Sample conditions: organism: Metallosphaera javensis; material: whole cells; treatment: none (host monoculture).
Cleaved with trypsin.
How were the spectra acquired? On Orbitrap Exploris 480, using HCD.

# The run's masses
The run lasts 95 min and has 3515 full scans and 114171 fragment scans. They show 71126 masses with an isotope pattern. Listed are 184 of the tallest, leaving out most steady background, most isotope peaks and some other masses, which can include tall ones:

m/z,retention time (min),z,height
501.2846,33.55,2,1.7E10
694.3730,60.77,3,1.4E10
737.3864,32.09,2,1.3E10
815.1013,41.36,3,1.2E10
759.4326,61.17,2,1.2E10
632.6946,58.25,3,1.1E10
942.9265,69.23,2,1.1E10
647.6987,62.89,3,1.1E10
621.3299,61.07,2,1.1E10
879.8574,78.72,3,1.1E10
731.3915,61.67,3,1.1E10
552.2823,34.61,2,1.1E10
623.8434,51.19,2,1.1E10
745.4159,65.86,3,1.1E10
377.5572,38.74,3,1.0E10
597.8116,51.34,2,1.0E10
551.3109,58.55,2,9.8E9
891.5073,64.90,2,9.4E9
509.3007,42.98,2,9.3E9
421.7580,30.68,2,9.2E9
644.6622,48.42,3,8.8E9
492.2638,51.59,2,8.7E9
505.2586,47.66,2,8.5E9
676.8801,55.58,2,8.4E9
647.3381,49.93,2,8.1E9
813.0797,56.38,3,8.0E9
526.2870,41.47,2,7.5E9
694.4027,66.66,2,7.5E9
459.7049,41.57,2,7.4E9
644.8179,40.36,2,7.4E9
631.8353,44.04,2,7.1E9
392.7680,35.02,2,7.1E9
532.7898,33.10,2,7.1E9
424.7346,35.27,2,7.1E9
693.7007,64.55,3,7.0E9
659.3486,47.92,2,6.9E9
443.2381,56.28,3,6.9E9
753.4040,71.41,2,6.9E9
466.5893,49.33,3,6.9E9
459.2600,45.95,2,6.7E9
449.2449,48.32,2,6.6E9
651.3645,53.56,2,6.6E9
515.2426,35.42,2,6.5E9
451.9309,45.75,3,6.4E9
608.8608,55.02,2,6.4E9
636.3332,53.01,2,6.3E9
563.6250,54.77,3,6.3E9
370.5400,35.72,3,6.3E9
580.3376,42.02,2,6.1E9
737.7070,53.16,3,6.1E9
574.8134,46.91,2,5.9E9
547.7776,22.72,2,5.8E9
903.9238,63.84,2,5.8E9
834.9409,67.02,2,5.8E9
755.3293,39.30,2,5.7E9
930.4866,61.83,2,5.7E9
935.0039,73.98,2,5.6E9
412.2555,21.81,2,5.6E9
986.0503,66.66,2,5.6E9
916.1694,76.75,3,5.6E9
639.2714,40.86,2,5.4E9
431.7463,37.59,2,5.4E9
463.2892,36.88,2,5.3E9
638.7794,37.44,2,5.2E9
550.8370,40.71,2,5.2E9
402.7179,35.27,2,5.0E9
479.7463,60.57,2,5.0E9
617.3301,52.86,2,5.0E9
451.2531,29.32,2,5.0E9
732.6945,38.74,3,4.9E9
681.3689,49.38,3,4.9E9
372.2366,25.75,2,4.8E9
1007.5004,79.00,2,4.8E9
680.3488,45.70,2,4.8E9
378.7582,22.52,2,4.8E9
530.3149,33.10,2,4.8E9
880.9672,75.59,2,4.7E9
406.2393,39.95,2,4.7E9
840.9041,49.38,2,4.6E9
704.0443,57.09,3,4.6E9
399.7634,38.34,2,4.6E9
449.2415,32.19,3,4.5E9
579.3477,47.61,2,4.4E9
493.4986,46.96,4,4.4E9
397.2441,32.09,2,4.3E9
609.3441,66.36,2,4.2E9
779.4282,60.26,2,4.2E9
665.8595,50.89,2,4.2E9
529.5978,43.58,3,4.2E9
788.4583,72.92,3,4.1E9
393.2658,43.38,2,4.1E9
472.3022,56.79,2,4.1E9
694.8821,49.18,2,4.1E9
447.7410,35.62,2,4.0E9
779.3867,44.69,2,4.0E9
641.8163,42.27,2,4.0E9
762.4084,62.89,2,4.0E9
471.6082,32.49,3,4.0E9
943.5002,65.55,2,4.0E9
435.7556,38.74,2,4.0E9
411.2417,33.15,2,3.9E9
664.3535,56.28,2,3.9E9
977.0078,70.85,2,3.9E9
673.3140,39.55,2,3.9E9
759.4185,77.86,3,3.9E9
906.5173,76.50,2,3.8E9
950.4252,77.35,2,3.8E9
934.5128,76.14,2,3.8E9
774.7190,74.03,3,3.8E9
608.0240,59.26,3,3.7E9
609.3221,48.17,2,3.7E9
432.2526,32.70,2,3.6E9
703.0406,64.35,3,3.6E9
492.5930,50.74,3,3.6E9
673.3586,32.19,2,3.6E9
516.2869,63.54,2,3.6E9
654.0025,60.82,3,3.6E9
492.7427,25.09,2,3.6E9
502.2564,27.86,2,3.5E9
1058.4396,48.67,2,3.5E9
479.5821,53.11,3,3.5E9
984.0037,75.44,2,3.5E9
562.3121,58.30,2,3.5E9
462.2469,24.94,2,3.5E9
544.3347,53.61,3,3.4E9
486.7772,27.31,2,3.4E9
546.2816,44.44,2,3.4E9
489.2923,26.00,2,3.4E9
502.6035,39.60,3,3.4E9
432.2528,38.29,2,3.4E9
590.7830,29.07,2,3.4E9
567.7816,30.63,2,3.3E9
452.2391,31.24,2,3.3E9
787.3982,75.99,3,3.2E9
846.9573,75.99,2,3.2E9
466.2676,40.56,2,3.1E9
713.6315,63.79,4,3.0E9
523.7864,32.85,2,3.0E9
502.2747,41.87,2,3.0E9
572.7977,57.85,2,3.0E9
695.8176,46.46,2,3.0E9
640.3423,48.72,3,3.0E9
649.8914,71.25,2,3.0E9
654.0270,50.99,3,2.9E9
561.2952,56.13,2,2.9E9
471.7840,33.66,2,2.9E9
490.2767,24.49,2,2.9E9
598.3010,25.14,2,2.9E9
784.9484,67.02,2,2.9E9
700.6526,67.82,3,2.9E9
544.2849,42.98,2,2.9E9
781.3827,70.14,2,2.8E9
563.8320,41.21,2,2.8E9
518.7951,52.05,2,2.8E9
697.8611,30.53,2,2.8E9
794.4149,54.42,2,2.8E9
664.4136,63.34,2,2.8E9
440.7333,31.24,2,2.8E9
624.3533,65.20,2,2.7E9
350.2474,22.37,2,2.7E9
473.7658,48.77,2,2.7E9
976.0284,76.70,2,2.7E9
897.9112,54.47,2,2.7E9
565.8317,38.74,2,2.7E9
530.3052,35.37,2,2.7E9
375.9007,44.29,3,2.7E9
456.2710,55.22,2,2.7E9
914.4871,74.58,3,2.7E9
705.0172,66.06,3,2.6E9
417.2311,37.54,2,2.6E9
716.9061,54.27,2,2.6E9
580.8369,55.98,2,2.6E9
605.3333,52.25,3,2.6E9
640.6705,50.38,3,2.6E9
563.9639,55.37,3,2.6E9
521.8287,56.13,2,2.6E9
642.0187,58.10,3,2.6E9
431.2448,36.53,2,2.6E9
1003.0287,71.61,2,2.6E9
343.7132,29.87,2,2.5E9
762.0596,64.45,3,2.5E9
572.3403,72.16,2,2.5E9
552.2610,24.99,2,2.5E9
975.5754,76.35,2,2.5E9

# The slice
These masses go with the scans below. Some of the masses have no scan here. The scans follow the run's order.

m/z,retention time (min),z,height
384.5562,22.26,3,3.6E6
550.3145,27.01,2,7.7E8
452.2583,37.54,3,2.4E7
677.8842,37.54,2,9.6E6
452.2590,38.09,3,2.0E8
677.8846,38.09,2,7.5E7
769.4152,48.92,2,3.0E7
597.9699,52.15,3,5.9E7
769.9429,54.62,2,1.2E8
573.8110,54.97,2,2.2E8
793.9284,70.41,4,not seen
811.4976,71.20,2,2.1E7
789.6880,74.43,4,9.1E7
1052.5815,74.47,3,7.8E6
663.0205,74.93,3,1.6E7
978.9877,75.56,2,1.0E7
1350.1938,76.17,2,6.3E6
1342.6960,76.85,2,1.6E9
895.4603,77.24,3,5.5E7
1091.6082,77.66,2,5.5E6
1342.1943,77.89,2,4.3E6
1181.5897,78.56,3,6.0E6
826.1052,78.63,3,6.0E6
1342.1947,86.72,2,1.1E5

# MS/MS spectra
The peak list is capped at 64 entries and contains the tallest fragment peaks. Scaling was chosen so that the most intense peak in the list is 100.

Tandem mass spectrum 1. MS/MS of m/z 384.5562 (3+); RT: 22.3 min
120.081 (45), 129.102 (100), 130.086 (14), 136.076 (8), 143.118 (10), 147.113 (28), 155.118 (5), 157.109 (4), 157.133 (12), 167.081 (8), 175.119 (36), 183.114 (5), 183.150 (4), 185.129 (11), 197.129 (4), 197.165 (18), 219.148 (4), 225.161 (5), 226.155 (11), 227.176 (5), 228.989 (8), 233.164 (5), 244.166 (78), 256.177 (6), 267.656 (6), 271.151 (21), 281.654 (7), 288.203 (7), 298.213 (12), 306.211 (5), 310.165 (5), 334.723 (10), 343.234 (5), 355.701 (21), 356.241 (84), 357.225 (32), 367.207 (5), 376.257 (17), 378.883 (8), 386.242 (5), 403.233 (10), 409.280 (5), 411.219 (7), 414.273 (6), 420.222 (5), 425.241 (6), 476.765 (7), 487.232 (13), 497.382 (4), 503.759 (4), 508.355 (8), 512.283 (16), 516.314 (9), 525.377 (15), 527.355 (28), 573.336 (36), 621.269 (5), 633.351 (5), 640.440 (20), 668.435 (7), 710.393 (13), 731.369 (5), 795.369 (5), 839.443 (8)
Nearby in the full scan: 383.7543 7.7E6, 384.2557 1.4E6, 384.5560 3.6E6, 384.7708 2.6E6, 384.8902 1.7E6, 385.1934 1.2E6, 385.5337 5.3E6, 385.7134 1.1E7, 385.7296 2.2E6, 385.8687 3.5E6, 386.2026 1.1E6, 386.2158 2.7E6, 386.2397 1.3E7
Explained peaks: none
Best match: unknown

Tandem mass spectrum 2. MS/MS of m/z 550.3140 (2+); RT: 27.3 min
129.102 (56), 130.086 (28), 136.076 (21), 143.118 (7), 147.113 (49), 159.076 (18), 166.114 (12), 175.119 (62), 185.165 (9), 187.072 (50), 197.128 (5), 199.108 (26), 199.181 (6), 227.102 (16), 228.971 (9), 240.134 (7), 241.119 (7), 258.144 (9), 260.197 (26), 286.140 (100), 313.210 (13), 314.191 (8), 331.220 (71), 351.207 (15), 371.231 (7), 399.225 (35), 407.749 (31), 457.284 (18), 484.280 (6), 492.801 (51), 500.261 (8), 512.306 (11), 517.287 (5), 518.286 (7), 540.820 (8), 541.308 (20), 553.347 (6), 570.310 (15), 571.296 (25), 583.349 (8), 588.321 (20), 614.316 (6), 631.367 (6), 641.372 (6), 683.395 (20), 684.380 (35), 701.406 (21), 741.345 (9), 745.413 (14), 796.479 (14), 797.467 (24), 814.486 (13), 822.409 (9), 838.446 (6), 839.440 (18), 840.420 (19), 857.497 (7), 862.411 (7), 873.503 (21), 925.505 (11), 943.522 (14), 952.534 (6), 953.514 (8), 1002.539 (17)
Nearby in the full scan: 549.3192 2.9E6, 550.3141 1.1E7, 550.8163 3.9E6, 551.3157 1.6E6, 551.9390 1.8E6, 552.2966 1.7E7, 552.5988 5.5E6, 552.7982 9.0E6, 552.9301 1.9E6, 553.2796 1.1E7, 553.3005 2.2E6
Explained peaks: 175.119: y1 +R; 331.220: y2 +R; 517.287: y4 +AD; 588.321: y5 +A; 701.406: y6 +L; 351.207: y6²⁺; 814.486: y7 +I; 407.749: y7²⁺; 457.284: y8²⁺ +V; 492.801: y9²⁺ +A; 187.072: b2 +DA; 286.140: b3 +V; 399.225: b4 +I; 512.306: b5 +L; 583.349: b6 +A; 925.505: b9 +ADR; 313.210: y2-H2O; 314.191: y2-NH3; 500.261: y4-NH3; 570.310: y5-H2O; 571.296: y5-NH3; 683.395: y6-H2O; 684.380: y6-NH3; 796.479: y7-H2O; 797.467: y7-NH3; 159.076: a2; 258.144: a3; 371.231: a4; 541.308: parent-H2O²⁺
Best match: DAVILAADRR, probability 99%

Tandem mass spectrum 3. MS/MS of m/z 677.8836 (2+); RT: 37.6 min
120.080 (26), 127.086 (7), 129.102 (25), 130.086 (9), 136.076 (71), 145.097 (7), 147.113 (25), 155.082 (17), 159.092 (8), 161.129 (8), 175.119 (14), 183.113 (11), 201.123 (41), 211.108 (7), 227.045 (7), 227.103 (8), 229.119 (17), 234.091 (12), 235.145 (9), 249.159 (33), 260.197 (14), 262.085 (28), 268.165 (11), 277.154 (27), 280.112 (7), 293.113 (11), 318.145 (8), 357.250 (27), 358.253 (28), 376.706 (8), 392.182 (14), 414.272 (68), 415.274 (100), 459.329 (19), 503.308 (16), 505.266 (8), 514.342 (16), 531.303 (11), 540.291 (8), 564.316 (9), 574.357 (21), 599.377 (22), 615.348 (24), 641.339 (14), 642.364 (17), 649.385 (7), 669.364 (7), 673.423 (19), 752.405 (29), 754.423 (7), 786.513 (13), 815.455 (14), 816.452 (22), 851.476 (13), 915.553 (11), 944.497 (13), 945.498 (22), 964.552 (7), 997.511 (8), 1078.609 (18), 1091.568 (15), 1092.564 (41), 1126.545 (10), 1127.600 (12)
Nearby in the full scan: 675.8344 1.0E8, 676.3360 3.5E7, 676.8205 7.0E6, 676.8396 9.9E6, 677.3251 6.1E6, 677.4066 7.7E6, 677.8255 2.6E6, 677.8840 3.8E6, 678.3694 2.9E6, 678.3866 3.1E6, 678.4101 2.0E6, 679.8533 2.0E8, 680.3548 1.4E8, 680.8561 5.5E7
Explained peaks: 147.113: y1 +K; 260.197: y2 +I; 459.329: y4 +GK(me); 574.357: y5 +D; 673.423: y6 +V; 786.513: y7 +I; 915.553: y8 +E; 1078.609: y9 +Y; 277.154: b2 +LY; 129.102: y1-H2O; 130.086: y1-NH3; 531.303: y9-NH3²⁺; 249.159: a2; 505.266: int YEIV; 136.076: immonium Y
Best match: LYYEIVDGK(me)IK, probability 85%; something else, probability 15%

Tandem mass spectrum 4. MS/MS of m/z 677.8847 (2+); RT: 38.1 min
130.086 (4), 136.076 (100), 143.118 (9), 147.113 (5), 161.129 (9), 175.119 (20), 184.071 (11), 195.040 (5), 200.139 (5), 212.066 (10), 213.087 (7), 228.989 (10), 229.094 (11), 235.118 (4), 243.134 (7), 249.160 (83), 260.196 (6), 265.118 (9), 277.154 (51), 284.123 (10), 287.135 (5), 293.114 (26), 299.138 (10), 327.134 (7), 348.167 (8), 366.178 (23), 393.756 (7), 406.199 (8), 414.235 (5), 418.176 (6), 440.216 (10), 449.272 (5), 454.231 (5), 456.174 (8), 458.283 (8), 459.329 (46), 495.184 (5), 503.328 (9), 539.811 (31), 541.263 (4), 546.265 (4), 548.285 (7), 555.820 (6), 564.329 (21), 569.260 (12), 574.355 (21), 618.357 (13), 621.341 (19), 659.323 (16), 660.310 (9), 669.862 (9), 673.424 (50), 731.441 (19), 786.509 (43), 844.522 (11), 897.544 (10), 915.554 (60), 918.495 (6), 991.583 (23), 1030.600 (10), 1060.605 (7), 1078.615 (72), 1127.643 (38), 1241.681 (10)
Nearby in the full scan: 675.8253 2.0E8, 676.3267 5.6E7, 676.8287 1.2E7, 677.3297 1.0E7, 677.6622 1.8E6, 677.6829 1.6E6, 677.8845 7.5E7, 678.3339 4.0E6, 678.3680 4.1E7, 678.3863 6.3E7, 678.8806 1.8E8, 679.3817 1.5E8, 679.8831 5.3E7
Same precursor as scan 3 and at about the same time. Shared peaks include that scan's y1, y2, y4, y5, y6, y7, y8 and y9.
Explained peaks: 147.113: y1 +K; 260.196: y2 +I; 459.329: y4 +GK(me); 574.355: y5 +D; 673.424: y6 +V; 786.509: y7 +I; 393.756: y7²⁺; 915.554: y8 +E; 458.283: y8²⁺; 1078.615: y9 +Y; 539.811: y9²⁺; 1241.681: y10 +Y; 621.341: y10²⁺; 277.154: b2 +LY; 440.216: b3 +Y; 569.260: b4 +E; 548.285: b9²⁺; 130.086: y1-NH3; 897.544: y8-H2O; 449.272: y8-H2O²⁺; 1060.605: y9-H2O; 249.160: a2; 541.263: a4; 200.139: int GK(me); 243.134: int EI; 265.118: int YE-CO; 293.114: int YE; 299.138: int YY-CO; 327.134: int YY; 406.199: int YEI; 414.235: int VDGK(me); 456.174: int YYE; 136.076: immonium Y
Best match: LYYEIVDGK(me)IK, probability 85%; something else, probability 15%

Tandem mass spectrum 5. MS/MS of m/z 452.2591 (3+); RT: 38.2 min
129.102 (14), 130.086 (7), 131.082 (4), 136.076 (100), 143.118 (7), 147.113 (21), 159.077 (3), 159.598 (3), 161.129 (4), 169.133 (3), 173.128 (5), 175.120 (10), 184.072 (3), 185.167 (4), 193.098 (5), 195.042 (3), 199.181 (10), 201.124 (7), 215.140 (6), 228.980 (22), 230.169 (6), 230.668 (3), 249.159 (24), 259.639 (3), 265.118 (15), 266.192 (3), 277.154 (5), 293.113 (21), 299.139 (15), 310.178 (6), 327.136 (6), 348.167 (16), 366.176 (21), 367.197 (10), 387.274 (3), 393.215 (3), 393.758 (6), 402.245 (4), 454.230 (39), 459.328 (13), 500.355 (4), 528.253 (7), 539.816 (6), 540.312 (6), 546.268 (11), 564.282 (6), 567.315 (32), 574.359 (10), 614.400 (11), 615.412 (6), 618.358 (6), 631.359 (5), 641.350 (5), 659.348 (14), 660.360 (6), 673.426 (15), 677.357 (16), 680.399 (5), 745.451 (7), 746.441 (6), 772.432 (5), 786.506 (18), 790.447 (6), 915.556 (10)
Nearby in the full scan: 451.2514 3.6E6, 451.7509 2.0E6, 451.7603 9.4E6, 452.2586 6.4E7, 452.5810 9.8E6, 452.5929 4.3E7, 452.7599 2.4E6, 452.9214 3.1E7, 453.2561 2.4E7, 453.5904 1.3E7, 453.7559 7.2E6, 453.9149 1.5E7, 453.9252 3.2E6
Same neutral mass as scan 4, in a different charge state and at about the same time. Recurring here: that scan's y1, y4, y5, y6, y7, y7²⁺, y8 and y9²⁺.
Explained peaks: 147.113: y1 +K; 459.328: y4 +GK(me)I; 230.169: y4²⁺; 574.359: y5 +D; 673.426: y6 +V; 786.506: y7 +I; 393.758: y7²⁺; 915.556: y8 +E; 539.816: y9²⁺ +Y; 277.154: b2 +LY; 129.102: y1-H2O; 130.086: y1-NH3; 249.159: a2; 136.076: immonium Y; 230.668: y4²⁺ 13C; 540.312: y9²⁺ 13C
Best match: LYYEIVDGK(me)IK, probability 85%; something else, probability 15%

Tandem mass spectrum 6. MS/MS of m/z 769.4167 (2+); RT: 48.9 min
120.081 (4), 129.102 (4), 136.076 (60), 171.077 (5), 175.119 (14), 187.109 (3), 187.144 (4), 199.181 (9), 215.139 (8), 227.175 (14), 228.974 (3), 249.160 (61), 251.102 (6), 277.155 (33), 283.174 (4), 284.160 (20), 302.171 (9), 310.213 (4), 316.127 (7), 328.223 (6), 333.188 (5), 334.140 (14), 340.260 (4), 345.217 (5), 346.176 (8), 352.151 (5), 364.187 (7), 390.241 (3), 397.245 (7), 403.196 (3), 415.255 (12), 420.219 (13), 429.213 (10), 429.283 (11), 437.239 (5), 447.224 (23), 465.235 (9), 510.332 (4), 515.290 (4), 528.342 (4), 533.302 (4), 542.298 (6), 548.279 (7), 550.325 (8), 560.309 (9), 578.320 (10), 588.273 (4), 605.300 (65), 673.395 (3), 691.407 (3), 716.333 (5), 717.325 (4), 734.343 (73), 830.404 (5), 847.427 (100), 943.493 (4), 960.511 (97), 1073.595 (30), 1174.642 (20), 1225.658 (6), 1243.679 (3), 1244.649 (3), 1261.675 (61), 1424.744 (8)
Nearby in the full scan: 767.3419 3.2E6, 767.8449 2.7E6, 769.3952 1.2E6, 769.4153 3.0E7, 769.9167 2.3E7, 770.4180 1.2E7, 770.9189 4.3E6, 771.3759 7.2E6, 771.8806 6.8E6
Explained peaks: 175.119: y1 +R; 333.188: y3 +SA; 420.219: y4 +S; 548.279: y5 +Q; 605.300: y6 +G; 734.343: y7 +E; 847.427: y8 +L; 960.511: y9 +L; 1073.595: y10 +L; 1174.642: y11 +T; 1261.675: y12 +S; 1424.744: y13 +Y; 277.155: b2 +IY; 364.187: b3 +S; 465.235: b4 +T; 578.320: b5 +L; 691.407: b6 +L; 403.196: y4-NH3; 588.273: y6-NH3; 716.333: y7-H2O; 830.404: y8-NH3; 943.493: y9-NH3; 1244.649: y12-NH3; 346.176: b3-H2O; 447.224: b4-H2O; 560.309: b5-H2O; 673.395: b6-H2O; 249.160: a2; 437.239: a4; 550.325: a5; 187.144: int TL-CO; 199.181: int LL-CO; 215.139: int TL; 227.175: int LL; 251.102: int YS; 284.160: int STL-H2O; 302.171: int STL; 310.213: int TLL-H2O; 328.223: int TLL; 334.140: int YST-H2O; 340.260: int LLL; 352.151: int YST; 415.255: int STLL; 136.076: immonium Y
Best match: IYSTLLLEGQSSAR, probability 99%

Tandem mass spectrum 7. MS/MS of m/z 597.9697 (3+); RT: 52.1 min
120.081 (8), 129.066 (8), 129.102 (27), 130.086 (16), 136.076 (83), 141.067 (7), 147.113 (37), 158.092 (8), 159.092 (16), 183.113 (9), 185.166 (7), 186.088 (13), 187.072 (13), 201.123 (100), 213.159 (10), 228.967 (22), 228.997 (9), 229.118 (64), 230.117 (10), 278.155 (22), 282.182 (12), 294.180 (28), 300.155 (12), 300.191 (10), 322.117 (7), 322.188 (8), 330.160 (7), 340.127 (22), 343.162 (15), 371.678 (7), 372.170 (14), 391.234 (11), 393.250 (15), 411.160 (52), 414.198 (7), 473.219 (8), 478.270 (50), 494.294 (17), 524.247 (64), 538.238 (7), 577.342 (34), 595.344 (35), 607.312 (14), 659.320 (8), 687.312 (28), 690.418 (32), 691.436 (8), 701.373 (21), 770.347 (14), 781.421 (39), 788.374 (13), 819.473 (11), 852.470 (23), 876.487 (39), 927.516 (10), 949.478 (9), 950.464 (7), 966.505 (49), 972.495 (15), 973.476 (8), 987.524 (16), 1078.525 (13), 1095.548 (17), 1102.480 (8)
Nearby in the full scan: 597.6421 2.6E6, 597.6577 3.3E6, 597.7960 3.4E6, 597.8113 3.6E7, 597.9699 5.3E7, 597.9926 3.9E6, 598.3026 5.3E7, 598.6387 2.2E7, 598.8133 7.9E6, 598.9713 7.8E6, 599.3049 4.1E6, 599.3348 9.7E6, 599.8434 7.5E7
Explained peaks: 147.113: y1 +K; 278.155: y2 +M; 391.234: y3 +L; 478.270: y4 +S; 577.342: y5 +V; 690.418: y6 +L; 819.473: y7 +E; 876.487: y8 +G; 340.127: b3 +SDH; 411.160: b4 +A; 524.247: b5 +L; 687.312: b6 +Y; 1102.480: b10; 129.102: y1-H2O; 130.086: y1-NH3; 987.524: y9-NH3; 322.117: b3-H2O; 770.347: b7-H2O; 659.320: a6; 158.092: int QG-CO; 183.113: int SL-H2O; 185.166: int LV-CO; 186.088: int QG; 187.072: int GE; 201.123: int SL; 213.159: int LV; 282.182: int LVS-H2O; 300.155: int GEL; 300.191: int LVS; 322.188: int HAL; 136.076: immonium Y
Best match: SDHALYTQGELVSLMK, probability 99%
Another precursor seems to contribute: VENAWTTVFK [z=2] - 229.118: b2; 294.180: y2; 343.162: b3; 393.250: y3; 414.198: b4; 595.344: y5; 781.421: y6; 966.505: y8; 1095.548: y9

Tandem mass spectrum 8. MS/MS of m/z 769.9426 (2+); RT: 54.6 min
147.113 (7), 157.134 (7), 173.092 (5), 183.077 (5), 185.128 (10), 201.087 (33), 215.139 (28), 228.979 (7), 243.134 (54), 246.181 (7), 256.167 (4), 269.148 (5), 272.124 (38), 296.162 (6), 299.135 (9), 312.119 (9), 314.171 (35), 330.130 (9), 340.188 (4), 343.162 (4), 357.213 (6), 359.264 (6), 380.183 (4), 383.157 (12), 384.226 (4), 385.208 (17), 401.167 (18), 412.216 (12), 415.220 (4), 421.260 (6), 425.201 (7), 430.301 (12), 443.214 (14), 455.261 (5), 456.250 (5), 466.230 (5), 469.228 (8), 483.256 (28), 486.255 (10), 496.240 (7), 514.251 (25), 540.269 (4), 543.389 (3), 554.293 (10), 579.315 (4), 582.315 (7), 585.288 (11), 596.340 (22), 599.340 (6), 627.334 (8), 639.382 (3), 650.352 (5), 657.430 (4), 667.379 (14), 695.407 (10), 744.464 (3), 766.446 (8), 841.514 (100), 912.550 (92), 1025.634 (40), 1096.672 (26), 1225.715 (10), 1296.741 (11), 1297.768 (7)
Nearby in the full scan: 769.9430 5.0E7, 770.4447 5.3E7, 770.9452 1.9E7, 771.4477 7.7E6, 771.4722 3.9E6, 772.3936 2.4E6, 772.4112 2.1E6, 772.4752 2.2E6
Explained peaks: none
Best match: no confident match

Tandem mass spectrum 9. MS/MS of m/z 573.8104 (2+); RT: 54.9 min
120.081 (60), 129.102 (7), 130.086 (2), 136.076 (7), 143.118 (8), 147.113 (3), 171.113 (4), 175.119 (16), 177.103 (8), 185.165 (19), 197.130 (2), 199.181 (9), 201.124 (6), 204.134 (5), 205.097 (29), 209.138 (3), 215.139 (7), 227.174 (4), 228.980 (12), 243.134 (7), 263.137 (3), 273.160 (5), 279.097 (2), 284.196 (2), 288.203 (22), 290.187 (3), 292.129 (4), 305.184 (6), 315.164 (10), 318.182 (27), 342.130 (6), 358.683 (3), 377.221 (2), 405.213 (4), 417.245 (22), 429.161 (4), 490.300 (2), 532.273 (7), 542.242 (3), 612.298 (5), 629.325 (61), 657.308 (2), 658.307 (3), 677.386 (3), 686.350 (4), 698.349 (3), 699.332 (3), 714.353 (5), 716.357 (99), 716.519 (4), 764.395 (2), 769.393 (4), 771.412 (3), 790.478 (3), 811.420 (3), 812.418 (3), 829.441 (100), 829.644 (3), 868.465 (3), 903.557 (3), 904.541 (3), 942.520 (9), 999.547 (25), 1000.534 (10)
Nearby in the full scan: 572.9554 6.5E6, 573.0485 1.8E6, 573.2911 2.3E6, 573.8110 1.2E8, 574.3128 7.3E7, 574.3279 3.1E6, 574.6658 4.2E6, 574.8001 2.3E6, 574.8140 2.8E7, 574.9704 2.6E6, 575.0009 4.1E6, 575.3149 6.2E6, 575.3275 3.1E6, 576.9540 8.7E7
Explained peaks: 175.119: y1 +R; 288.203: y2 +I; 417.245: y3 +E; 532.273: y4 +D; 629.325: y5 +P; 315.164: y5²⁺; 716.357: y6 +S; 358.683: y6²⁺; 829.441: y7 +L; 942.520: y8 +I; 999.547: y9 +G; 205.097: b2 +FG; 318.182: b3 +I; 612.298: y5-NH3; 698.349: y6-H2O; 699.332: y6-NH3; 812.418: y7-NH3; 177.103: a2; 290.187: a3; 143.118: int GI-CO; 171.113: int GI; 199.181: int IL-CO; 201.124: int LS; 215.139: int EI-CO; 227.174: int IL; 243.134: int EI; 284.196: int GIL; 342.130: int PDE; 429.161: int SPDE; 120.081: immonium F
Best match: FGILSPDEIR, probability 99%

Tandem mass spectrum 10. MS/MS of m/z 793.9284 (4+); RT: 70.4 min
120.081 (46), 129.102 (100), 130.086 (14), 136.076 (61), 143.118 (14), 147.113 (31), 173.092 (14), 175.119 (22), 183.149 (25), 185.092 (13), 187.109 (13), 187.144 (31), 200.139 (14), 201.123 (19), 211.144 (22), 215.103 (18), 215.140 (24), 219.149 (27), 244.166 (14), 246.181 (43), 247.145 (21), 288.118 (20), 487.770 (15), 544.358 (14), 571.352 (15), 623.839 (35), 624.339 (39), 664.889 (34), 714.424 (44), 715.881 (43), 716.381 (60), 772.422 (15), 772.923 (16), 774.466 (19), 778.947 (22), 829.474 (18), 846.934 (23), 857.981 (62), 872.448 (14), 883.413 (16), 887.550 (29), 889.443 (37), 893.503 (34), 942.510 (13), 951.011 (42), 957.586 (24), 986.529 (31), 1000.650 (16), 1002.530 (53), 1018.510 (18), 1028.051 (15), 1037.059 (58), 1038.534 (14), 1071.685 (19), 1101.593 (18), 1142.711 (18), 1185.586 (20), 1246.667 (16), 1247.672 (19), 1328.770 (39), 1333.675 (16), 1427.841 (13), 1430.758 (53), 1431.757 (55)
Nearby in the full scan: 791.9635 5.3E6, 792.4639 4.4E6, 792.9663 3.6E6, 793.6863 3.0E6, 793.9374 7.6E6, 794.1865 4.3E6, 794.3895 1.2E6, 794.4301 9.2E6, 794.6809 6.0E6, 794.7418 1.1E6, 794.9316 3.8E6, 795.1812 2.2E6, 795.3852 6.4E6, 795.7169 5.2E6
Explained peaks: 147.113: y1 +K; 246.181: y2 +V; 1246.667: y11; 623.839: y11²⁺; 1430.758: y13 +PS; 715.881: y13²⁺; 772.422: y14²⁺ +I; 215.103: b2 +VD; 129.102: y1-H2O; 130.086: y1-NH3; 1185.586: b11-H2O; 187.109: a2; 120.081: immonium F; 624.339: y11²⁺ 13C; 716.381: y13²⁺ 13C; 772.923: y14²⁺ 13C; 1247.672: y11 13C; 1431.757: y13 13C
Best match: VDSM(ox)ISN(deam)LTKPLVTIIPSPFSESKPIDVK, probability 80%; VDSM(ox)ISNLTKPLVTIIPSPFSESKPIDVK with an M+1 precursor, probability 10%

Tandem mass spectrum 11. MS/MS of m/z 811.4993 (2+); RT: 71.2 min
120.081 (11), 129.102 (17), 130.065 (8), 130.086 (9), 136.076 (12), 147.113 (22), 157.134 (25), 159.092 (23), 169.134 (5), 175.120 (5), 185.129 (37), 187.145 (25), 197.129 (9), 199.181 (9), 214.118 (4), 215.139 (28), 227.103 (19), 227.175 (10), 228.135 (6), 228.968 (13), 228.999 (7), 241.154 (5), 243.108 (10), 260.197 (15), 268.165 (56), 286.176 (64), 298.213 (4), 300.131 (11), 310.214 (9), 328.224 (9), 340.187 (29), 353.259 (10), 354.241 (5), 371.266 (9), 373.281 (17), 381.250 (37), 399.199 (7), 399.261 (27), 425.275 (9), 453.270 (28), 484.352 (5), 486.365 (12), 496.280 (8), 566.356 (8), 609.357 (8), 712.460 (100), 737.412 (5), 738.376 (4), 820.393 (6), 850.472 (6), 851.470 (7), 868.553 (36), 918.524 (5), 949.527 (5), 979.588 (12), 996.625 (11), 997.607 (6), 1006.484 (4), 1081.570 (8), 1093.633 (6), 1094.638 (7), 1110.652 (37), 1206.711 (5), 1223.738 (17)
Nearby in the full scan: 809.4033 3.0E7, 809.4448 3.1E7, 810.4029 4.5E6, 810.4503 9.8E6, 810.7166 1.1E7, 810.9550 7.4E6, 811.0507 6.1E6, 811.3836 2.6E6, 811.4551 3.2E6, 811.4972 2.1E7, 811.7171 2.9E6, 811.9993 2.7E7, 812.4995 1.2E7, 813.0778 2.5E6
Explained peaks: 147.113: y1 +K; 260.197: y2 +I; 373.281: y3 +I; 486.365: y4 +I; 712.460: y6 +PE; 868.553: y8 +GV; 1110.652: y10 +NQ; 1223.738: y11 +L; 185.129: b2 +AL; 286.176: b3 +T; 399.261: b4 +L; 129.102: y1-H2O; 130.086: y1-NH3; 979.588: y9-NH3; 1093.633: y10-NH3; 1206.711: y11-NH3; 268.165: b3-H2O; 381.250: b4-H2O; 609.357: b6-NH3; 737.412: b7-NH3; 157.134: a2; 371.266: a4; 169.134: int VP-CO; 187.145: int LT-CO; 197.129: int VP; 199.181: int LL-CO; 215.139: int LT; 227.103: int PE; 227.175: int LL; 228.135: int LN; 243.108: int NQ; 300.131: int NQG; 310.214: int LTL-H2O; 328.224: int LTL; 340.187: int PEI; 399.199: int NQGV; 453.270: int PEII; 566.356: int PEIII; 1094.638: y10-NH3 13C
Best match: ALTLLNQGVPEIIIK, probability 99%

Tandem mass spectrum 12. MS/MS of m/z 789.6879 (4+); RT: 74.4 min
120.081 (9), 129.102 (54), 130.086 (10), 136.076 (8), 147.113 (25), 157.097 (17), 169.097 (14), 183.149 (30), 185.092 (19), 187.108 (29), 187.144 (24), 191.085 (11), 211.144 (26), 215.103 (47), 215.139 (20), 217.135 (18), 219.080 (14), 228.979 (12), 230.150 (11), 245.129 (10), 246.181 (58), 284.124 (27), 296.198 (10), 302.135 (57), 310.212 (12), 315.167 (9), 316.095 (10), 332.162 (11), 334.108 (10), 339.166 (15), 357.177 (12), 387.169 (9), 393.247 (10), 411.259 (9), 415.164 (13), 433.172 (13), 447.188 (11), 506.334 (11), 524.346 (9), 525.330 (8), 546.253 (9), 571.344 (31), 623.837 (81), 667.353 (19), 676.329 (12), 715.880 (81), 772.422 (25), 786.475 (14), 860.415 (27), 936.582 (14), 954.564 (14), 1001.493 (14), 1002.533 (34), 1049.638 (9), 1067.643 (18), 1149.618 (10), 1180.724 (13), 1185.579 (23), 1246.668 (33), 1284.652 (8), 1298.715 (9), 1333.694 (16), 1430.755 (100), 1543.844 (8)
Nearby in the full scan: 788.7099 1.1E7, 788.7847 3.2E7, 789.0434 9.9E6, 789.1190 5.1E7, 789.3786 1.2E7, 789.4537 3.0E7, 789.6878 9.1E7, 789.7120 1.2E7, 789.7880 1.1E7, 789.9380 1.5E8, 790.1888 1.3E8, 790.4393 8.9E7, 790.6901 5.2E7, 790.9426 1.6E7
Explained peaks: 147.113: y1 +K; 246.181: y2 +V; 571.344: y5 +PID; 786.475: y7 +SK; 1002.533: y9 +SE; 1149.618: y10 +F; 1246.668: y11 +P; 623.837: y11²⁺; 1333.694: y12 +S; 667.353: y12²⁺; 1430.755: y13 +P; 715.880: y13²⁺; 1543.844: y14 +I; 772.422: y14²⁺; 215.103: b2 +VD; 302.135: b3 +S; 433.172: b4 +M; 546.253: b5 +I; 860.415: b8 +SNL; 129.102: y1-H2O; 130.086: y1-NH3; 284.124: b3-H2O; 415.164: b4-H2O; 187.108: a2; 157.097: int PS-CO; 183.149: int PL-CO; 185.092: int PS; 187.144: int LT-CO; 191.085: int SM-CO; 211.144: int PL; 215.139: int LT; 217.135: int PF-CO; 219.080: int SM; 230.150: int TK; 245.129: int PF; 310.212: int PLV; 315.167: int ISN; 316.095: int DSM-H2O; 332.162: int SMI; 334.108: int DSM; 411.259: int PLVT; 447.188: int DSMI; 524.346: int PLVTI; 676.329: int PFSESK; 120.081: immonium F
Best match: VDSMISNLTKPLVTIIPSPFSESKPIDVK, probability 99%

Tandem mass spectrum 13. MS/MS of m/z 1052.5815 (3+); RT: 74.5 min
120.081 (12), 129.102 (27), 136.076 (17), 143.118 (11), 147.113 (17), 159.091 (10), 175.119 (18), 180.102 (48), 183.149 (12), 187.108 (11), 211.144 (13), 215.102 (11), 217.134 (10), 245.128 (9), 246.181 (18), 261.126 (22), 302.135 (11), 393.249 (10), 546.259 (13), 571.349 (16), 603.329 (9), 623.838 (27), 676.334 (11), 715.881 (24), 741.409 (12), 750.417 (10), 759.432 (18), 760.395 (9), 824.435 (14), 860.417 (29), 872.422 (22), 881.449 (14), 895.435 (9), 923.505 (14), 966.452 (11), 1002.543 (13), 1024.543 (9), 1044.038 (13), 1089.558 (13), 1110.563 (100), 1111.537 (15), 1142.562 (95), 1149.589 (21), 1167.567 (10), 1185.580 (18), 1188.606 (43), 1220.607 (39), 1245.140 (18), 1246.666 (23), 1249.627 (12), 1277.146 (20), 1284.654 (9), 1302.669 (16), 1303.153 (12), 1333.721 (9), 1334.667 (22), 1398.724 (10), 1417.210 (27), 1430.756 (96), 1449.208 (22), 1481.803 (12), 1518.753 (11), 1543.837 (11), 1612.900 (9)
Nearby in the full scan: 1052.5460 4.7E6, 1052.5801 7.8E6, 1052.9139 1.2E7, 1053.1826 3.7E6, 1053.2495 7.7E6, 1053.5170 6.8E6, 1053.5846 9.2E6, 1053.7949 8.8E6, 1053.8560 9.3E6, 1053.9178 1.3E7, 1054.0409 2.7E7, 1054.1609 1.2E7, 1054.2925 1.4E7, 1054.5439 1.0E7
Same neutral mass as scan 12, in a different charge state and at about the same time. Shared peaks include scan 12's y2, y5, y9, y11, y11²⁺, y13, y13²⁺ and y14.
Explained peaks: 147.113: y1 +K; 246.181: y2 +V; 571.349: y5 +PID; 1002.543: y9; 1246.666: y11 +PF; 623.838: y11²⁺; 1430.756: y13 +PS; 715.881: y13²⁺; 1543.837: y14 +I; 215.102: b2 +VD; 302.135: b3 +S; 546.259: b5 +MI; 860.417: b8 +SNL; 1089.558: b10 +TK; 750.417: b14²⁺; 1612.900: b15 +I; 129.102: y1-H2O; 1481.803: b14-H2O; 741.409: b14-H2O²⁺; 187.108: a2; 676.334: int PFSESK; 120.081: immonium F
Best match: VDSMISNLTKPLVTIIPSPFSESKPIDVK, probability 99%

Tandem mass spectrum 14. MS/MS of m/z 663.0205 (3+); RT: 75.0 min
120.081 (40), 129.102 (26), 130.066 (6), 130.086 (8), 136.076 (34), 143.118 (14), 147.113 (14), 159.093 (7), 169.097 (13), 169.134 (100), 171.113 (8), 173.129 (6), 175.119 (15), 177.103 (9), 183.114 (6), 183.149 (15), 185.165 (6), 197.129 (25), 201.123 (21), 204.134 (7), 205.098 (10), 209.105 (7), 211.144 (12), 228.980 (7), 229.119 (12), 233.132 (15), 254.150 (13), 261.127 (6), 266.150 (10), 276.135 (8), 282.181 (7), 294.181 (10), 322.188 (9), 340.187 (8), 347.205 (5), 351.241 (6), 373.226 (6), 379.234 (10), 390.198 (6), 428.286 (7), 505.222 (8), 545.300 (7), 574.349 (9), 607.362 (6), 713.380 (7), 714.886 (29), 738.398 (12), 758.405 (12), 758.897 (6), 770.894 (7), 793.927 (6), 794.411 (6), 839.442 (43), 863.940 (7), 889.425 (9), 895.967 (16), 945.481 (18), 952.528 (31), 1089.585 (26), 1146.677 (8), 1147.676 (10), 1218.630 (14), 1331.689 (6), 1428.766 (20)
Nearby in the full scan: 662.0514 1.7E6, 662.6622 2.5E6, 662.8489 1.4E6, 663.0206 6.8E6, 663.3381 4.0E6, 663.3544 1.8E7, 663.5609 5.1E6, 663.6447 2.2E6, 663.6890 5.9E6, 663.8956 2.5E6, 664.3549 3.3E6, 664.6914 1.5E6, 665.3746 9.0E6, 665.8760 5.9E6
Explained peaks: 175.119: y1 +R; 347.205: y3 +TA; 607.362: y5 +FL; 738.398: y6 +M; 839.442: y7 +T; 952.528: y8 +L; 1089.585: y9 +H; 545.300: y9²⁺; 1218.630: y10 +E; 1428.766: y12 +PL; 714.886: y12²⁺; 758.405: y13²⁺ +S; 793.927: y14²⁺ +A; 895.967: y16²⁺ +GF; 197.129: b2 +PV; 254.150: b3 +G; 169.134: a2; 177.103: int GF-CO; 183.149: int PL-CO; 205.098: int GF; 211.144: int PL; 276.135: int GFA; 340.187: int PLE; 120.081: immonium F
Best match: PVGFASPLEHLTMFLTAR, probability 99%

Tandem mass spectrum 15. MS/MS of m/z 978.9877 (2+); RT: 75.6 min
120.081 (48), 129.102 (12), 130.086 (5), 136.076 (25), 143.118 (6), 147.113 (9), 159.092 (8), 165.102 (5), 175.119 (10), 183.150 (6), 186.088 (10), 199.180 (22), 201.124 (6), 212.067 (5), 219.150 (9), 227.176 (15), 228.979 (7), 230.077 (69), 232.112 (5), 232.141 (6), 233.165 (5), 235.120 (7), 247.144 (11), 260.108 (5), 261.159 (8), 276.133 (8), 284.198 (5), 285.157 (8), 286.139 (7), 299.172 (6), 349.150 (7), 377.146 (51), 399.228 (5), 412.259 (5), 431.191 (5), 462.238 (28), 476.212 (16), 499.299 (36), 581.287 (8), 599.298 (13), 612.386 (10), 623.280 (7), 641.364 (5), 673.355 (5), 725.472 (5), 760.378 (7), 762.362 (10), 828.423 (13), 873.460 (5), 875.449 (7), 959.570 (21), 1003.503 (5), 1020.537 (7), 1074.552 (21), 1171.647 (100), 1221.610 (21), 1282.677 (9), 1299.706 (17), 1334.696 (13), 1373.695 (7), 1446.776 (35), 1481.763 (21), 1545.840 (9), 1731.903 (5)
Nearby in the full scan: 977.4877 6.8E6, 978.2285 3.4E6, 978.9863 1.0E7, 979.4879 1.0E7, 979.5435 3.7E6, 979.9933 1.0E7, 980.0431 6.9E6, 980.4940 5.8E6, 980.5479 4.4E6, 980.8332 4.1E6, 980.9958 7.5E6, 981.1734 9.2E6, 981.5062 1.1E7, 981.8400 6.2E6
Explained peaks: 147.113: y1 +K; 462.238: y4 +PSM; 599.298: y5 +H; 762.362: y6 +Y; 875.449: y7 +L; 1003.503: y8 +Q; 1074.552: y9 +A; 1221.610: y10 +F; 1334.696: y11 +L; 1481.763: y12 +F; 230.077: b2 +NN(deam); 377.146: b3 +F; 476.212: b4 +V; 623.280: b5 +F; 129.102: y1-H2O; 130.086: y1-NH3; 581.287: y5-H2O; 212.067: b2-H2O; 349.150: a3; 219.150: int FV-CO; 233.165: int FL-CO; 235.120: int HP; 247.144: int FV; 261.159: int FL; 120.081: immonium F; 136.076: immonium Y
Best match: NN(deam)FVFLFAQLYHPSMK, probability 55%; N(deam)NFVFLFAQLYHPSMK, probability 40%

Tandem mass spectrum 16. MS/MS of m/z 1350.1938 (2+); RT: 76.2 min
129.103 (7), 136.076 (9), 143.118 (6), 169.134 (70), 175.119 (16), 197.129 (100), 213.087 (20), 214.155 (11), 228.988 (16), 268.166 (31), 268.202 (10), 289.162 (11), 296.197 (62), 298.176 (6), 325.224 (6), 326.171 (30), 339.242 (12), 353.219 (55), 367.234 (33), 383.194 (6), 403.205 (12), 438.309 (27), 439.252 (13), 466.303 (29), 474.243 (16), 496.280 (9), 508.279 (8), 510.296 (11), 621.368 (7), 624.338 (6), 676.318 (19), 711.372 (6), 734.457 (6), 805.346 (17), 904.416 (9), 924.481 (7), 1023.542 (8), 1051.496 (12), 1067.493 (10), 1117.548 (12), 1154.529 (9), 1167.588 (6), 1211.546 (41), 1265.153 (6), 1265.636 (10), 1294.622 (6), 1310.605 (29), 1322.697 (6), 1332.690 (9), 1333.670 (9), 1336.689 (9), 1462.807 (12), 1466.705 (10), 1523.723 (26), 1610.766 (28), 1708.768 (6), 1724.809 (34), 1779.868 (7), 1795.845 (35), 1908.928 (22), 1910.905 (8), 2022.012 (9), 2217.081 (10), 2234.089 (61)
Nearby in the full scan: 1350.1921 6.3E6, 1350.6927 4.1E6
Explained peaks: 175.119: y1 +R; 289.162: y2 +N; 403.205: y3 +N; 474.243: y4 +A; 676.318: y5 +W(ox); 1067.493: y8 +YVE; 1154.529: y9 +S; 1211.546: y10 +G; 1310.605: y11 +V; 1466.705: y13 +GV; 1523.723: y14 +G; 1610.766: y15 +S; 1724.809: y16 +N; 1795.845: y17 +A; 1908.928: y18 +L; 2022.012: y19 +I; 2234.089: y21 +PD; 1117.548: y21²⁺; 1265.153: y24²⁺ +PVV; 268.166: b3 +GIP; 367.234: b4 +V; 466.303: b5 +V; 2217.081: y21-NH3; 143.118: a2; 339.242: a4; 438.309: a5; 169.134: int PV-CO; 197.129: int PV; 213.087: int PD; 296.197: int PVV; 326.171: int PDI; 508.279: int PVVPD; 510.296: int PDILA; 624.338: int PDILAN; 136.076: immonium Y
Best match: GIPVVPDILANSGGVVGSYVEW(ox)ANNR, probability 90%

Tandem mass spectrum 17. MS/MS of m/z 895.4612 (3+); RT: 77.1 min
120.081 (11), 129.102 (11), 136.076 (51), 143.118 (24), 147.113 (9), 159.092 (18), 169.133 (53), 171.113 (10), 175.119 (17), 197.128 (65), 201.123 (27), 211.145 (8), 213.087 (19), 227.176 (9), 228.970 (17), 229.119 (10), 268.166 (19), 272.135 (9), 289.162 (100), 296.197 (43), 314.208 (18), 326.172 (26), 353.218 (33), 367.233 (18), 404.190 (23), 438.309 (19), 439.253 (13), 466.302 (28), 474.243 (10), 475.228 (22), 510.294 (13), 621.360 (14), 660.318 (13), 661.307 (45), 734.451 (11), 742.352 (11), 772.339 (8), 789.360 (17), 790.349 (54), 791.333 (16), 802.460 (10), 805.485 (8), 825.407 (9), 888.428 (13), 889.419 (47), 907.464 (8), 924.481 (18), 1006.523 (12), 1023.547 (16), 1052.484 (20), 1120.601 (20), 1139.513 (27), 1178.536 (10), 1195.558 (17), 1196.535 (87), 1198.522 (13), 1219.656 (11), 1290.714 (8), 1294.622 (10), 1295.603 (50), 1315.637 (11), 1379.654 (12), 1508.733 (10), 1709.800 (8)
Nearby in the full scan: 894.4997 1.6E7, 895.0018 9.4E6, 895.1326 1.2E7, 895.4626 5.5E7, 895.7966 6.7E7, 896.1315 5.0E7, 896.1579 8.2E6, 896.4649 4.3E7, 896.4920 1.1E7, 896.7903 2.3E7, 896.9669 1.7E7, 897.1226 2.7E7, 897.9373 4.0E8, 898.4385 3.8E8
Relative to scan 16, the neutral mass is about 15.01 Da lighter. Recurring here: that scan's b3, b4, b5, y1 and y2. Moved by the same mass: scan 16's y5 to 661.307, y8 to 1052.484, y9 to 1139.513, y10 to 1196.535, y11 to 1295.603.
Explained peaks: 175.119: y1 +R; 289.162: y2 +N; 404.190: y3 +N(deam); 475.228: y4 +A; 661.307: y5 +W; 790.349: y6 +E; 889.419: y7 +V; 1052.484: y8 +Y; 1139.513: y9 +S; 1196.535: y10 +G; 1295.603: y11 +V; 1709.800: y16; 171.113: b2 +GI; 268.166: b3 +P; 367.233: b4 +V; 466.302: b5 +V; 1290.714: b14; 272.135: y2-NH3; 772.339: y6-H2O; 1178.536: y10-H2O; 143.118: a2; 438.309: a5; 169.133: int PV-CO; 197.128: int PV; 201.123: int DI-CO; 211.145: int IP; 213.087: int PD; 227.176: int IL; 229.119: int DI; 296.197: int PVV; 326.172: int PDI; 439.253: int PDIL; 510.294: int PDILA; 621.360: int PVVPDI; 136.076: immonium Y; 159.092: immonium W
Best match: GIPVVPDILANSGGVVGSYVEWAN(deam)NR, probability 98%

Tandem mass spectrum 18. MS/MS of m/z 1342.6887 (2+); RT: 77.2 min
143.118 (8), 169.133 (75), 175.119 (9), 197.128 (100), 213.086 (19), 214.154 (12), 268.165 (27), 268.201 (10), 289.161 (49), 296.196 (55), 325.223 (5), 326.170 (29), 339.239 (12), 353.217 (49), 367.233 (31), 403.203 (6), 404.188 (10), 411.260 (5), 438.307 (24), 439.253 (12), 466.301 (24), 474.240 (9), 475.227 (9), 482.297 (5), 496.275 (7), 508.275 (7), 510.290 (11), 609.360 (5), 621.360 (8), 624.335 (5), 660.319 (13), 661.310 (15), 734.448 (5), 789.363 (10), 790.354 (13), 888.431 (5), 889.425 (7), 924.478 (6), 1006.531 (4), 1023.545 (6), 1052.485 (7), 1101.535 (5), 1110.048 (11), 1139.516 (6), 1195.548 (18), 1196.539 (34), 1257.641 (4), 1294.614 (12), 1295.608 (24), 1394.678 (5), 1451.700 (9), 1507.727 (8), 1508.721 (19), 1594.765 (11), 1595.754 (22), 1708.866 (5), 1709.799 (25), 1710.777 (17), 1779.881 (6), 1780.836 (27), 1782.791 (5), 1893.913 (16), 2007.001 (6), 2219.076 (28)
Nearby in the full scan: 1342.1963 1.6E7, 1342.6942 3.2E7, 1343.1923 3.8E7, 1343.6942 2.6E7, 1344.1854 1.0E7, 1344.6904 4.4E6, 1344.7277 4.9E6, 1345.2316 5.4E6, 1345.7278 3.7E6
The same neutral mass as scan 17, at another charge and at about the same time. Shared peaks include scan 17's y5, y6, y7, y8, y9, y10, y11 and y16.
Explained peaks: 175.119: y1 +R; 289.161: y2 +N; 404.188: y3 +N(deam); 475.227: y4 +A; 661.310: y5 +W; 790.354: y6 +E; 889.425: y7 +V; 1052.485: y8 +Y; 1139.516: y9 +S; 1196.539: y10 +G; 1295.608: y11 +V; 1394.678: y12 +V; 1451.700: y13 +G; 1508.721: y14 +G; 1595.754: y15 +S; 1709.799: y16 +N; 1780.836: y17 +A; 1893.913: y18 +L; 2007.001: y19 +I; 2219.076: y21 +PD; 1110.048: y21²⁺; 1257.641: y24²⁺ +PVV; 268.165: b3 +GIP; 367.233: b4 +V; 466.301: b5 +V; 789.363: y15-H2O²⁺; 1101.535: y21-NH3²⁺; 143.118: a2; 339.239: a4; 438.307: a5; 169.133: int PV-CO; 197.128: int PV; 213.086: int PD; 296.196: int PVV; 326.170: int PDI; 508.275: int PVVPD; 621.360: int PVVPDI; 624.335: int PDILAN
Best match: GIPVVPDILANSGGVVGSYVEWAN(deam)NR, probability 95%

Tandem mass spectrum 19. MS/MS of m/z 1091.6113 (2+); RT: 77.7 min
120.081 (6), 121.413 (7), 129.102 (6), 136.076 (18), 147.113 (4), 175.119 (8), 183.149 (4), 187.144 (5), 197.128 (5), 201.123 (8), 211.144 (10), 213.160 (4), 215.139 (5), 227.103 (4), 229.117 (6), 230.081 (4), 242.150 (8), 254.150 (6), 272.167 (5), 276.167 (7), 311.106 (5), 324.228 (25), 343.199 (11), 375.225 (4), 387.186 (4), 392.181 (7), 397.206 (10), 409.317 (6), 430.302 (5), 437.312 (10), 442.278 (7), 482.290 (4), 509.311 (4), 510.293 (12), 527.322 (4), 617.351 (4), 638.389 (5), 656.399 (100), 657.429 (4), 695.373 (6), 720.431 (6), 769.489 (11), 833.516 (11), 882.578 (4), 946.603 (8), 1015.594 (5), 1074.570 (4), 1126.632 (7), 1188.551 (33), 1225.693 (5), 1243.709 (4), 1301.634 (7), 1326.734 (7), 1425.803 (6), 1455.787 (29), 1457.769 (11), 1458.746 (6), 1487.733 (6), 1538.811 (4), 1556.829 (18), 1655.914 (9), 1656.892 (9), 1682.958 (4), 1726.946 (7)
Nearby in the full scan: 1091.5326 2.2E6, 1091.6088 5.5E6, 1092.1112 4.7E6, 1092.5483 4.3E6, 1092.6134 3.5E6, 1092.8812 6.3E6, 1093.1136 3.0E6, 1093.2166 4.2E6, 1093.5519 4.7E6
Explained peaks: 175.119: y1 +R; 272.167: y2 +P; 442.278: y4 +VA; 1015.594: y9; 1243.709: y11 +LD; 1455.787: y13 +PD; 1556.829: y14 +T; 1655.914: y15 +V; 1726.946: y16 +A; 215.139: b2 +TL; 343.199: b3 +Q; 527.322: b5 +LA; 1225.693: y11-H2O; 1538.811: y14-H2O; 197.128: b2-H2O; 509.311: b5-H2O; 510.293: b5-NH3; 187.144: a2; 120.081: immonium F
Best match: TLQLAVTPDLDIVVFDVAPR, probability 99%

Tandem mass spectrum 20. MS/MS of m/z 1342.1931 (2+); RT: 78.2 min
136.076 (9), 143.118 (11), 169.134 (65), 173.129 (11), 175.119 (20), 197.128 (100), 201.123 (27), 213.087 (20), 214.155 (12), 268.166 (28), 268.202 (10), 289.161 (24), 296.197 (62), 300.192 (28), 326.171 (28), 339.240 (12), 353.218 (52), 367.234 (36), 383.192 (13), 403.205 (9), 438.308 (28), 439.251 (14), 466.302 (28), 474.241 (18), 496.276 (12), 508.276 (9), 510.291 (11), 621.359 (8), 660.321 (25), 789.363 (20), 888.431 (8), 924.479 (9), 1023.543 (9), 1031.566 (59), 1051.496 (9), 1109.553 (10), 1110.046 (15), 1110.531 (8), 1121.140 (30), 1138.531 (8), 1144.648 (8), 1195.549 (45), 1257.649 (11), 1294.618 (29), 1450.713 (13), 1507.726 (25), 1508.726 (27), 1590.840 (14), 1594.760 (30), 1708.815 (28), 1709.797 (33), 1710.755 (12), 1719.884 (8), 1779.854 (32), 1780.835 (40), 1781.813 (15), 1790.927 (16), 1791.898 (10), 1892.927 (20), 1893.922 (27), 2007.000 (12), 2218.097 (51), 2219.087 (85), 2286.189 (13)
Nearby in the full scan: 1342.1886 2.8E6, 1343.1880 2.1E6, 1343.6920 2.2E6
Compared with scan 17, the neutral mass is about 0.99 Da lighter. Recurring here: that scan's b3, b4, b5, y1 and y2. Moved by the same mass: that scan's y3 to 403.205, y4 to 474.241, y5 to 660.321, y6 to 789.363, y7 to 888.431.
Explained peaks: 175.119: y1 +R; 289.161: y2 +N; 403.205: y3 +N; 474.241: y4 +A; 660.321: y5 +W; 789.363: y6 +E; 888.431: y7 +V; 1051.496: y8 +Y; 1138.531: y9 +S; 1195.549: y10 +G; 1294.618: y11 +V; 1450.713: y13 +GV; 1507.726: y14 +G; 1594.760: y15 +S; 1708.815: y16 +N; 1779.854: y17 +A; 1892.927: y18 +L; 2218.097: y21 +PDI; 1109.553: y21²⁺; 268.166: b3 +GIP; 367.234: b4 +V; 466.302: b5 +V; 143.118: a2; 339.240: a4; 438.308: a5; 296.197: int PVV; 326.171: int PDI; 508.276: int PVVPD; 510.291: int PDILA; 621.359: int PVVPDI; 136.076: immonium Y; 1110.046: y21²⁺ 13C; 1508.726: y14 13C; 1893.922: y18 13C; 2219.087: y21 13C
Best match: GIPVVPDILANSGGVVGSYVEWANNR, probability 99%

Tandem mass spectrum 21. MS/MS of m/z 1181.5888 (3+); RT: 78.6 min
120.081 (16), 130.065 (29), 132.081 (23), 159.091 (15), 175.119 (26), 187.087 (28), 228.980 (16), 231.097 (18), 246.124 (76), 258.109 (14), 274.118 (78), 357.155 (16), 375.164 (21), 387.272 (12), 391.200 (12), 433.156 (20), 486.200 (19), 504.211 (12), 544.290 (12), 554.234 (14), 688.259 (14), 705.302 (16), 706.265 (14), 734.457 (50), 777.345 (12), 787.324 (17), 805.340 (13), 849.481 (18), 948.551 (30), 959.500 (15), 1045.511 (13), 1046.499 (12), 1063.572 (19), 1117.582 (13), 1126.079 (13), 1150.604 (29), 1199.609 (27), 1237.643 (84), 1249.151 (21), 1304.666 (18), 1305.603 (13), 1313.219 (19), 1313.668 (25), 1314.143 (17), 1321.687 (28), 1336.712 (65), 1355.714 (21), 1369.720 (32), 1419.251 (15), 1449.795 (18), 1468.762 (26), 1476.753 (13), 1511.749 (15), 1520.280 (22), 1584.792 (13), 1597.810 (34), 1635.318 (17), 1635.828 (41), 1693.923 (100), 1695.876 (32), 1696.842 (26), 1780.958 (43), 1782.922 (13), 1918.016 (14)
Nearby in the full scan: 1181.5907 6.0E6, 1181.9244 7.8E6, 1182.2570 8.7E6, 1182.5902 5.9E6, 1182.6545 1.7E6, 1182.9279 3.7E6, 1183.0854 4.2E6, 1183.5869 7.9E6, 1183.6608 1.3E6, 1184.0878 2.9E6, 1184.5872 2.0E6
Explained peaks: 175.119: y1 +R; 387.272: y3 +VL; 734.457: y6 +SFI; 849.481: y7 +D; 948.551: y8 +V; 1063.572: y9 +D; 1150.604: y10 +S; 1237.643: y11 +S; 1336.712: y12 +V; 1449.795: y13 +I; 1693.923: y15 +PF; 1780.958: y16 +S; 1918.016: y17 +H; 959.500: y17²⁺; 1126.079: y20²⁺ +MTT; 1199.609: y21²⁺ +F; 1249.151: y22²⁺ +V; 1369.720: y24²⁺ +LQ; 1419.251: y25²⁺ +V; 1476.753: y26²⁺ +D; 1520.280: y27²⁺ +S; 1584.792: y28²⁺ +E; 1635.318: y29²⁺ +T; 274.118: b2 +SW; 375.164: b3 +T; 504.211: b4 +E; 706.265: b6 +SD; 805.340: b7 +V; 1046.499: b9 +LQ; 1117.582: y20-NH3²⁺; 1304.666: y23-NH3²⁺; 1511.749: y27-NH3²⁺; 357.155: b3-H2O; 486.200: b4-H2O; 688.259: b6-H2O; 787.324: b7-H2O; 246.124: a2; 777.345: a7; 231.097: int TE; 433.156: int TESD; 120.081: immonium F; 159.091: immonium W; 1635.828: y29²⁺ 13C
Best match: SWTESDVLQVFMTTHSPFIVSSDVDSFIVLR, probability 99%

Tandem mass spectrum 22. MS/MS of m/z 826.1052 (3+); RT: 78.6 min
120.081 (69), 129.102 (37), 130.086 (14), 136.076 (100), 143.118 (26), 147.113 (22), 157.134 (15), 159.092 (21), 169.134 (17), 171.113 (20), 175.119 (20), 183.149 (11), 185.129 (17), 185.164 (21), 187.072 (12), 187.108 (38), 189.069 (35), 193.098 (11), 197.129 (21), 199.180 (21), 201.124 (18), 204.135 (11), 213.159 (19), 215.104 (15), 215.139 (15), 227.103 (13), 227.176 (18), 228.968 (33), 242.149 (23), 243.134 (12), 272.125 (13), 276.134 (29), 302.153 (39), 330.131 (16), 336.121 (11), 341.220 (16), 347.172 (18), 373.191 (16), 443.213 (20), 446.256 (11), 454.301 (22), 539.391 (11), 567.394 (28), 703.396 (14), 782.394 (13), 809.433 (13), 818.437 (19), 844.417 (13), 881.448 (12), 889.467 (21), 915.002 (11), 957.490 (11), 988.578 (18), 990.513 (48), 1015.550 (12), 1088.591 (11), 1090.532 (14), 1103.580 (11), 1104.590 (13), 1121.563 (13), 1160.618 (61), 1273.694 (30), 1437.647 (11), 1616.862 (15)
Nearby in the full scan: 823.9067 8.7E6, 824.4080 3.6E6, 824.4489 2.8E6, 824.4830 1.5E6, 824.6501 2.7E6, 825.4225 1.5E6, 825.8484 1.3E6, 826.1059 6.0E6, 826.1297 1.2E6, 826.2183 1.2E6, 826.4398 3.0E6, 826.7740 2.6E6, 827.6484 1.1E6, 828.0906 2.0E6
Explained peaks: 147.113: y1 +K; 204.135: y2 +G; 446.256: y4 +EL; 703.396: y6 +EK; 818.437: y7 +D; 889.467: y8 +A; 990.513: y9 +T; 1103.580: y10 +I; 1160.618: y11 +G; 1273.694: y12 +L; 1616.862: y15 +DDI; 915.002: y17²⁺ +IV; 189.069: b2 +MG; 302.153: b3 +I; 373.191: b4 +A; 1090.532: b10; 129.102: y1-H2O; 130.086: y1-NH3; 187.108: y2-NH3; 957.490: b9-H2O; 242.149: int GIA; 330.131: int VDD; 341.220: int QIV; 347.172: int AFQ; 443.213: int IVDD; 120.081: immonium F; 1104.590: y10 13C
Best match: MGIAFQIVDDILGITADEKELGK, probability 99%

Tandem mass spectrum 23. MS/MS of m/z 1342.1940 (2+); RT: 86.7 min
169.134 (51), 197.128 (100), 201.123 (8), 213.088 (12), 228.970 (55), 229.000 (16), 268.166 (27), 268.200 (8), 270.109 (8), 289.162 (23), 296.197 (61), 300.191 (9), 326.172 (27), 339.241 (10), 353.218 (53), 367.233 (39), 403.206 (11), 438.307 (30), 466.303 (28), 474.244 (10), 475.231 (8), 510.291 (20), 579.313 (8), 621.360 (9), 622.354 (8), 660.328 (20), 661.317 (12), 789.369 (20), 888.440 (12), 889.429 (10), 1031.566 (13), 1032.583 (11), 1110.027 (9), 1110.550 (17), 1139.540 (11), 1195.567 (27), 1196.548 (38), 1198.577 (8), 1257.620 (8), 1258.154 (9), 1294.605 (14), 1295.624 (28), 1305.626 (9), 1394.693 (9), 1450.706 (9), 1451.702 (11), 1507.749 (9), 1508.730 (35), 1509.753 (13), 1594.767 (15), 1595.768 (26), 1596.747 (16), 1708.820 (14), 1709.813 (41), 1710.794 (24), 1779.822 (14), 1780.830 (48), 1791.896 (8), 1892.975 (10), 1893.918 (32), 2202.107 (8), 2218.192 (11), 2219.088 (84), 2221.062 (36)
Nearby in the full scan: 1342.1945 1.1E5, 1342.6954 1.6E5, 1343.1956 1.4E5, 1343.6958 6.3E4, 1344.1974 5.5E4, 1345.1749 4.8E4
The same precursor as scan 20, but 8 min later. The peaks in common include that scan's y7, y10, y11, y13, y14, y15, y16 and y17.
Explained peaks: 289.162: y2 +NR; 403.206: y3 +N; 474.244: y4 +A; 660.328: y5 +W; 789.369: y6 +E; 888.440: y7 +V; 1195.567: y10 +GSY; 1294.605: y11 +V; 1450.706: y13 +GV; 1507.749: y14 +G; 1594.767: y15 +S; 1708.820: y16 +N; 1779.822: y17 +A; 268.166: b3 +GIP; 367.233: b4 +V; 466.303: b5 +V; 339.241: a4; 438.307: a5; 296.197: int PVV; 326.172: int PDI; 510.291: int PDILA; 621.360: int PVVPDI; 1451.702: y13 13C; 1595.768: y15 13C
Best match: GIPVVPDILANSGGVVGSYVEWANNR, probability 99%

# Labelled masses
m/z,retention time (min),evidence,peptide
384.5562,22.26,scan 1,no label
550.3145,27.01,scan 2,DAVILAADRR
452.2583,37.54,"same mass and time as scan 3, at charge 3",LYYEIVDGK(me)IK
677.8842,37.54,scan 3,LYYEIVDGK(me)IK
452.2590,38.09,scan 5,LYYEIVDGK(me)IK
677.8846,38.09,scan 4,LYYEIVDGK(me)IK
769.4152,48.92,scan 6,IYSTLLLEGQSSAR
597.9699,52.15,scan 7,SDHALYTQGELVSLMK
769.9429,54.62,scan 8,no label
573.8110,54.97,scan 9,FGILSPDEIR
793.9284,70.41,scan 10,VDSM(ox)ISN(deam)LTKPLVTIIPSPFSESKPIDVK (uncertain)
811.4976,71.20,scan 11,ALTLLNQGVPEIIIK
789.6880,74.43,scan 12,VDSMISNLTKPLVTIIPSPFSESKPIDVK
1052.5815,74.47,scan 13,VDSMISNLTKPLVTIIPSPFSESKPIDVK
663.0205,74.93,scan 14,PVGFASPLEHLTMFLTAR
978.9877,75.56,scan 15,NN(deam)FVFLFAQLYHPSMK (site uncertain)
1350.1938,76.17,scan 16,GIPVVPDILANSGGVVGSYVEW(ox)ANNR
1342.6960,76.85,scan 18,GIPVVPDILANSGGVVGSYVEWAN(deam)NR
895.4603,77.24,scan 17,GIPVVPDILANSGGVVGSYVEWAN(deam)NR
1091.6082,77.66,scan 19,TLQLAVTPDLDIVVFDVAPR
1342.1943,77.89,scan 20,GIPVVPDILANSGGVVGSYVEWANNR
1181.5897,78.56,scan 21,SWTESDVLQVFMTTHSPFIVSSDVDSFIVLR
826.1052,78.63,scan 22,MGIAFQIVDDILGITADEKELGK
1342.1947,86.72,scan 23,GIPVVPDILANSGGVVGSYVEWANNR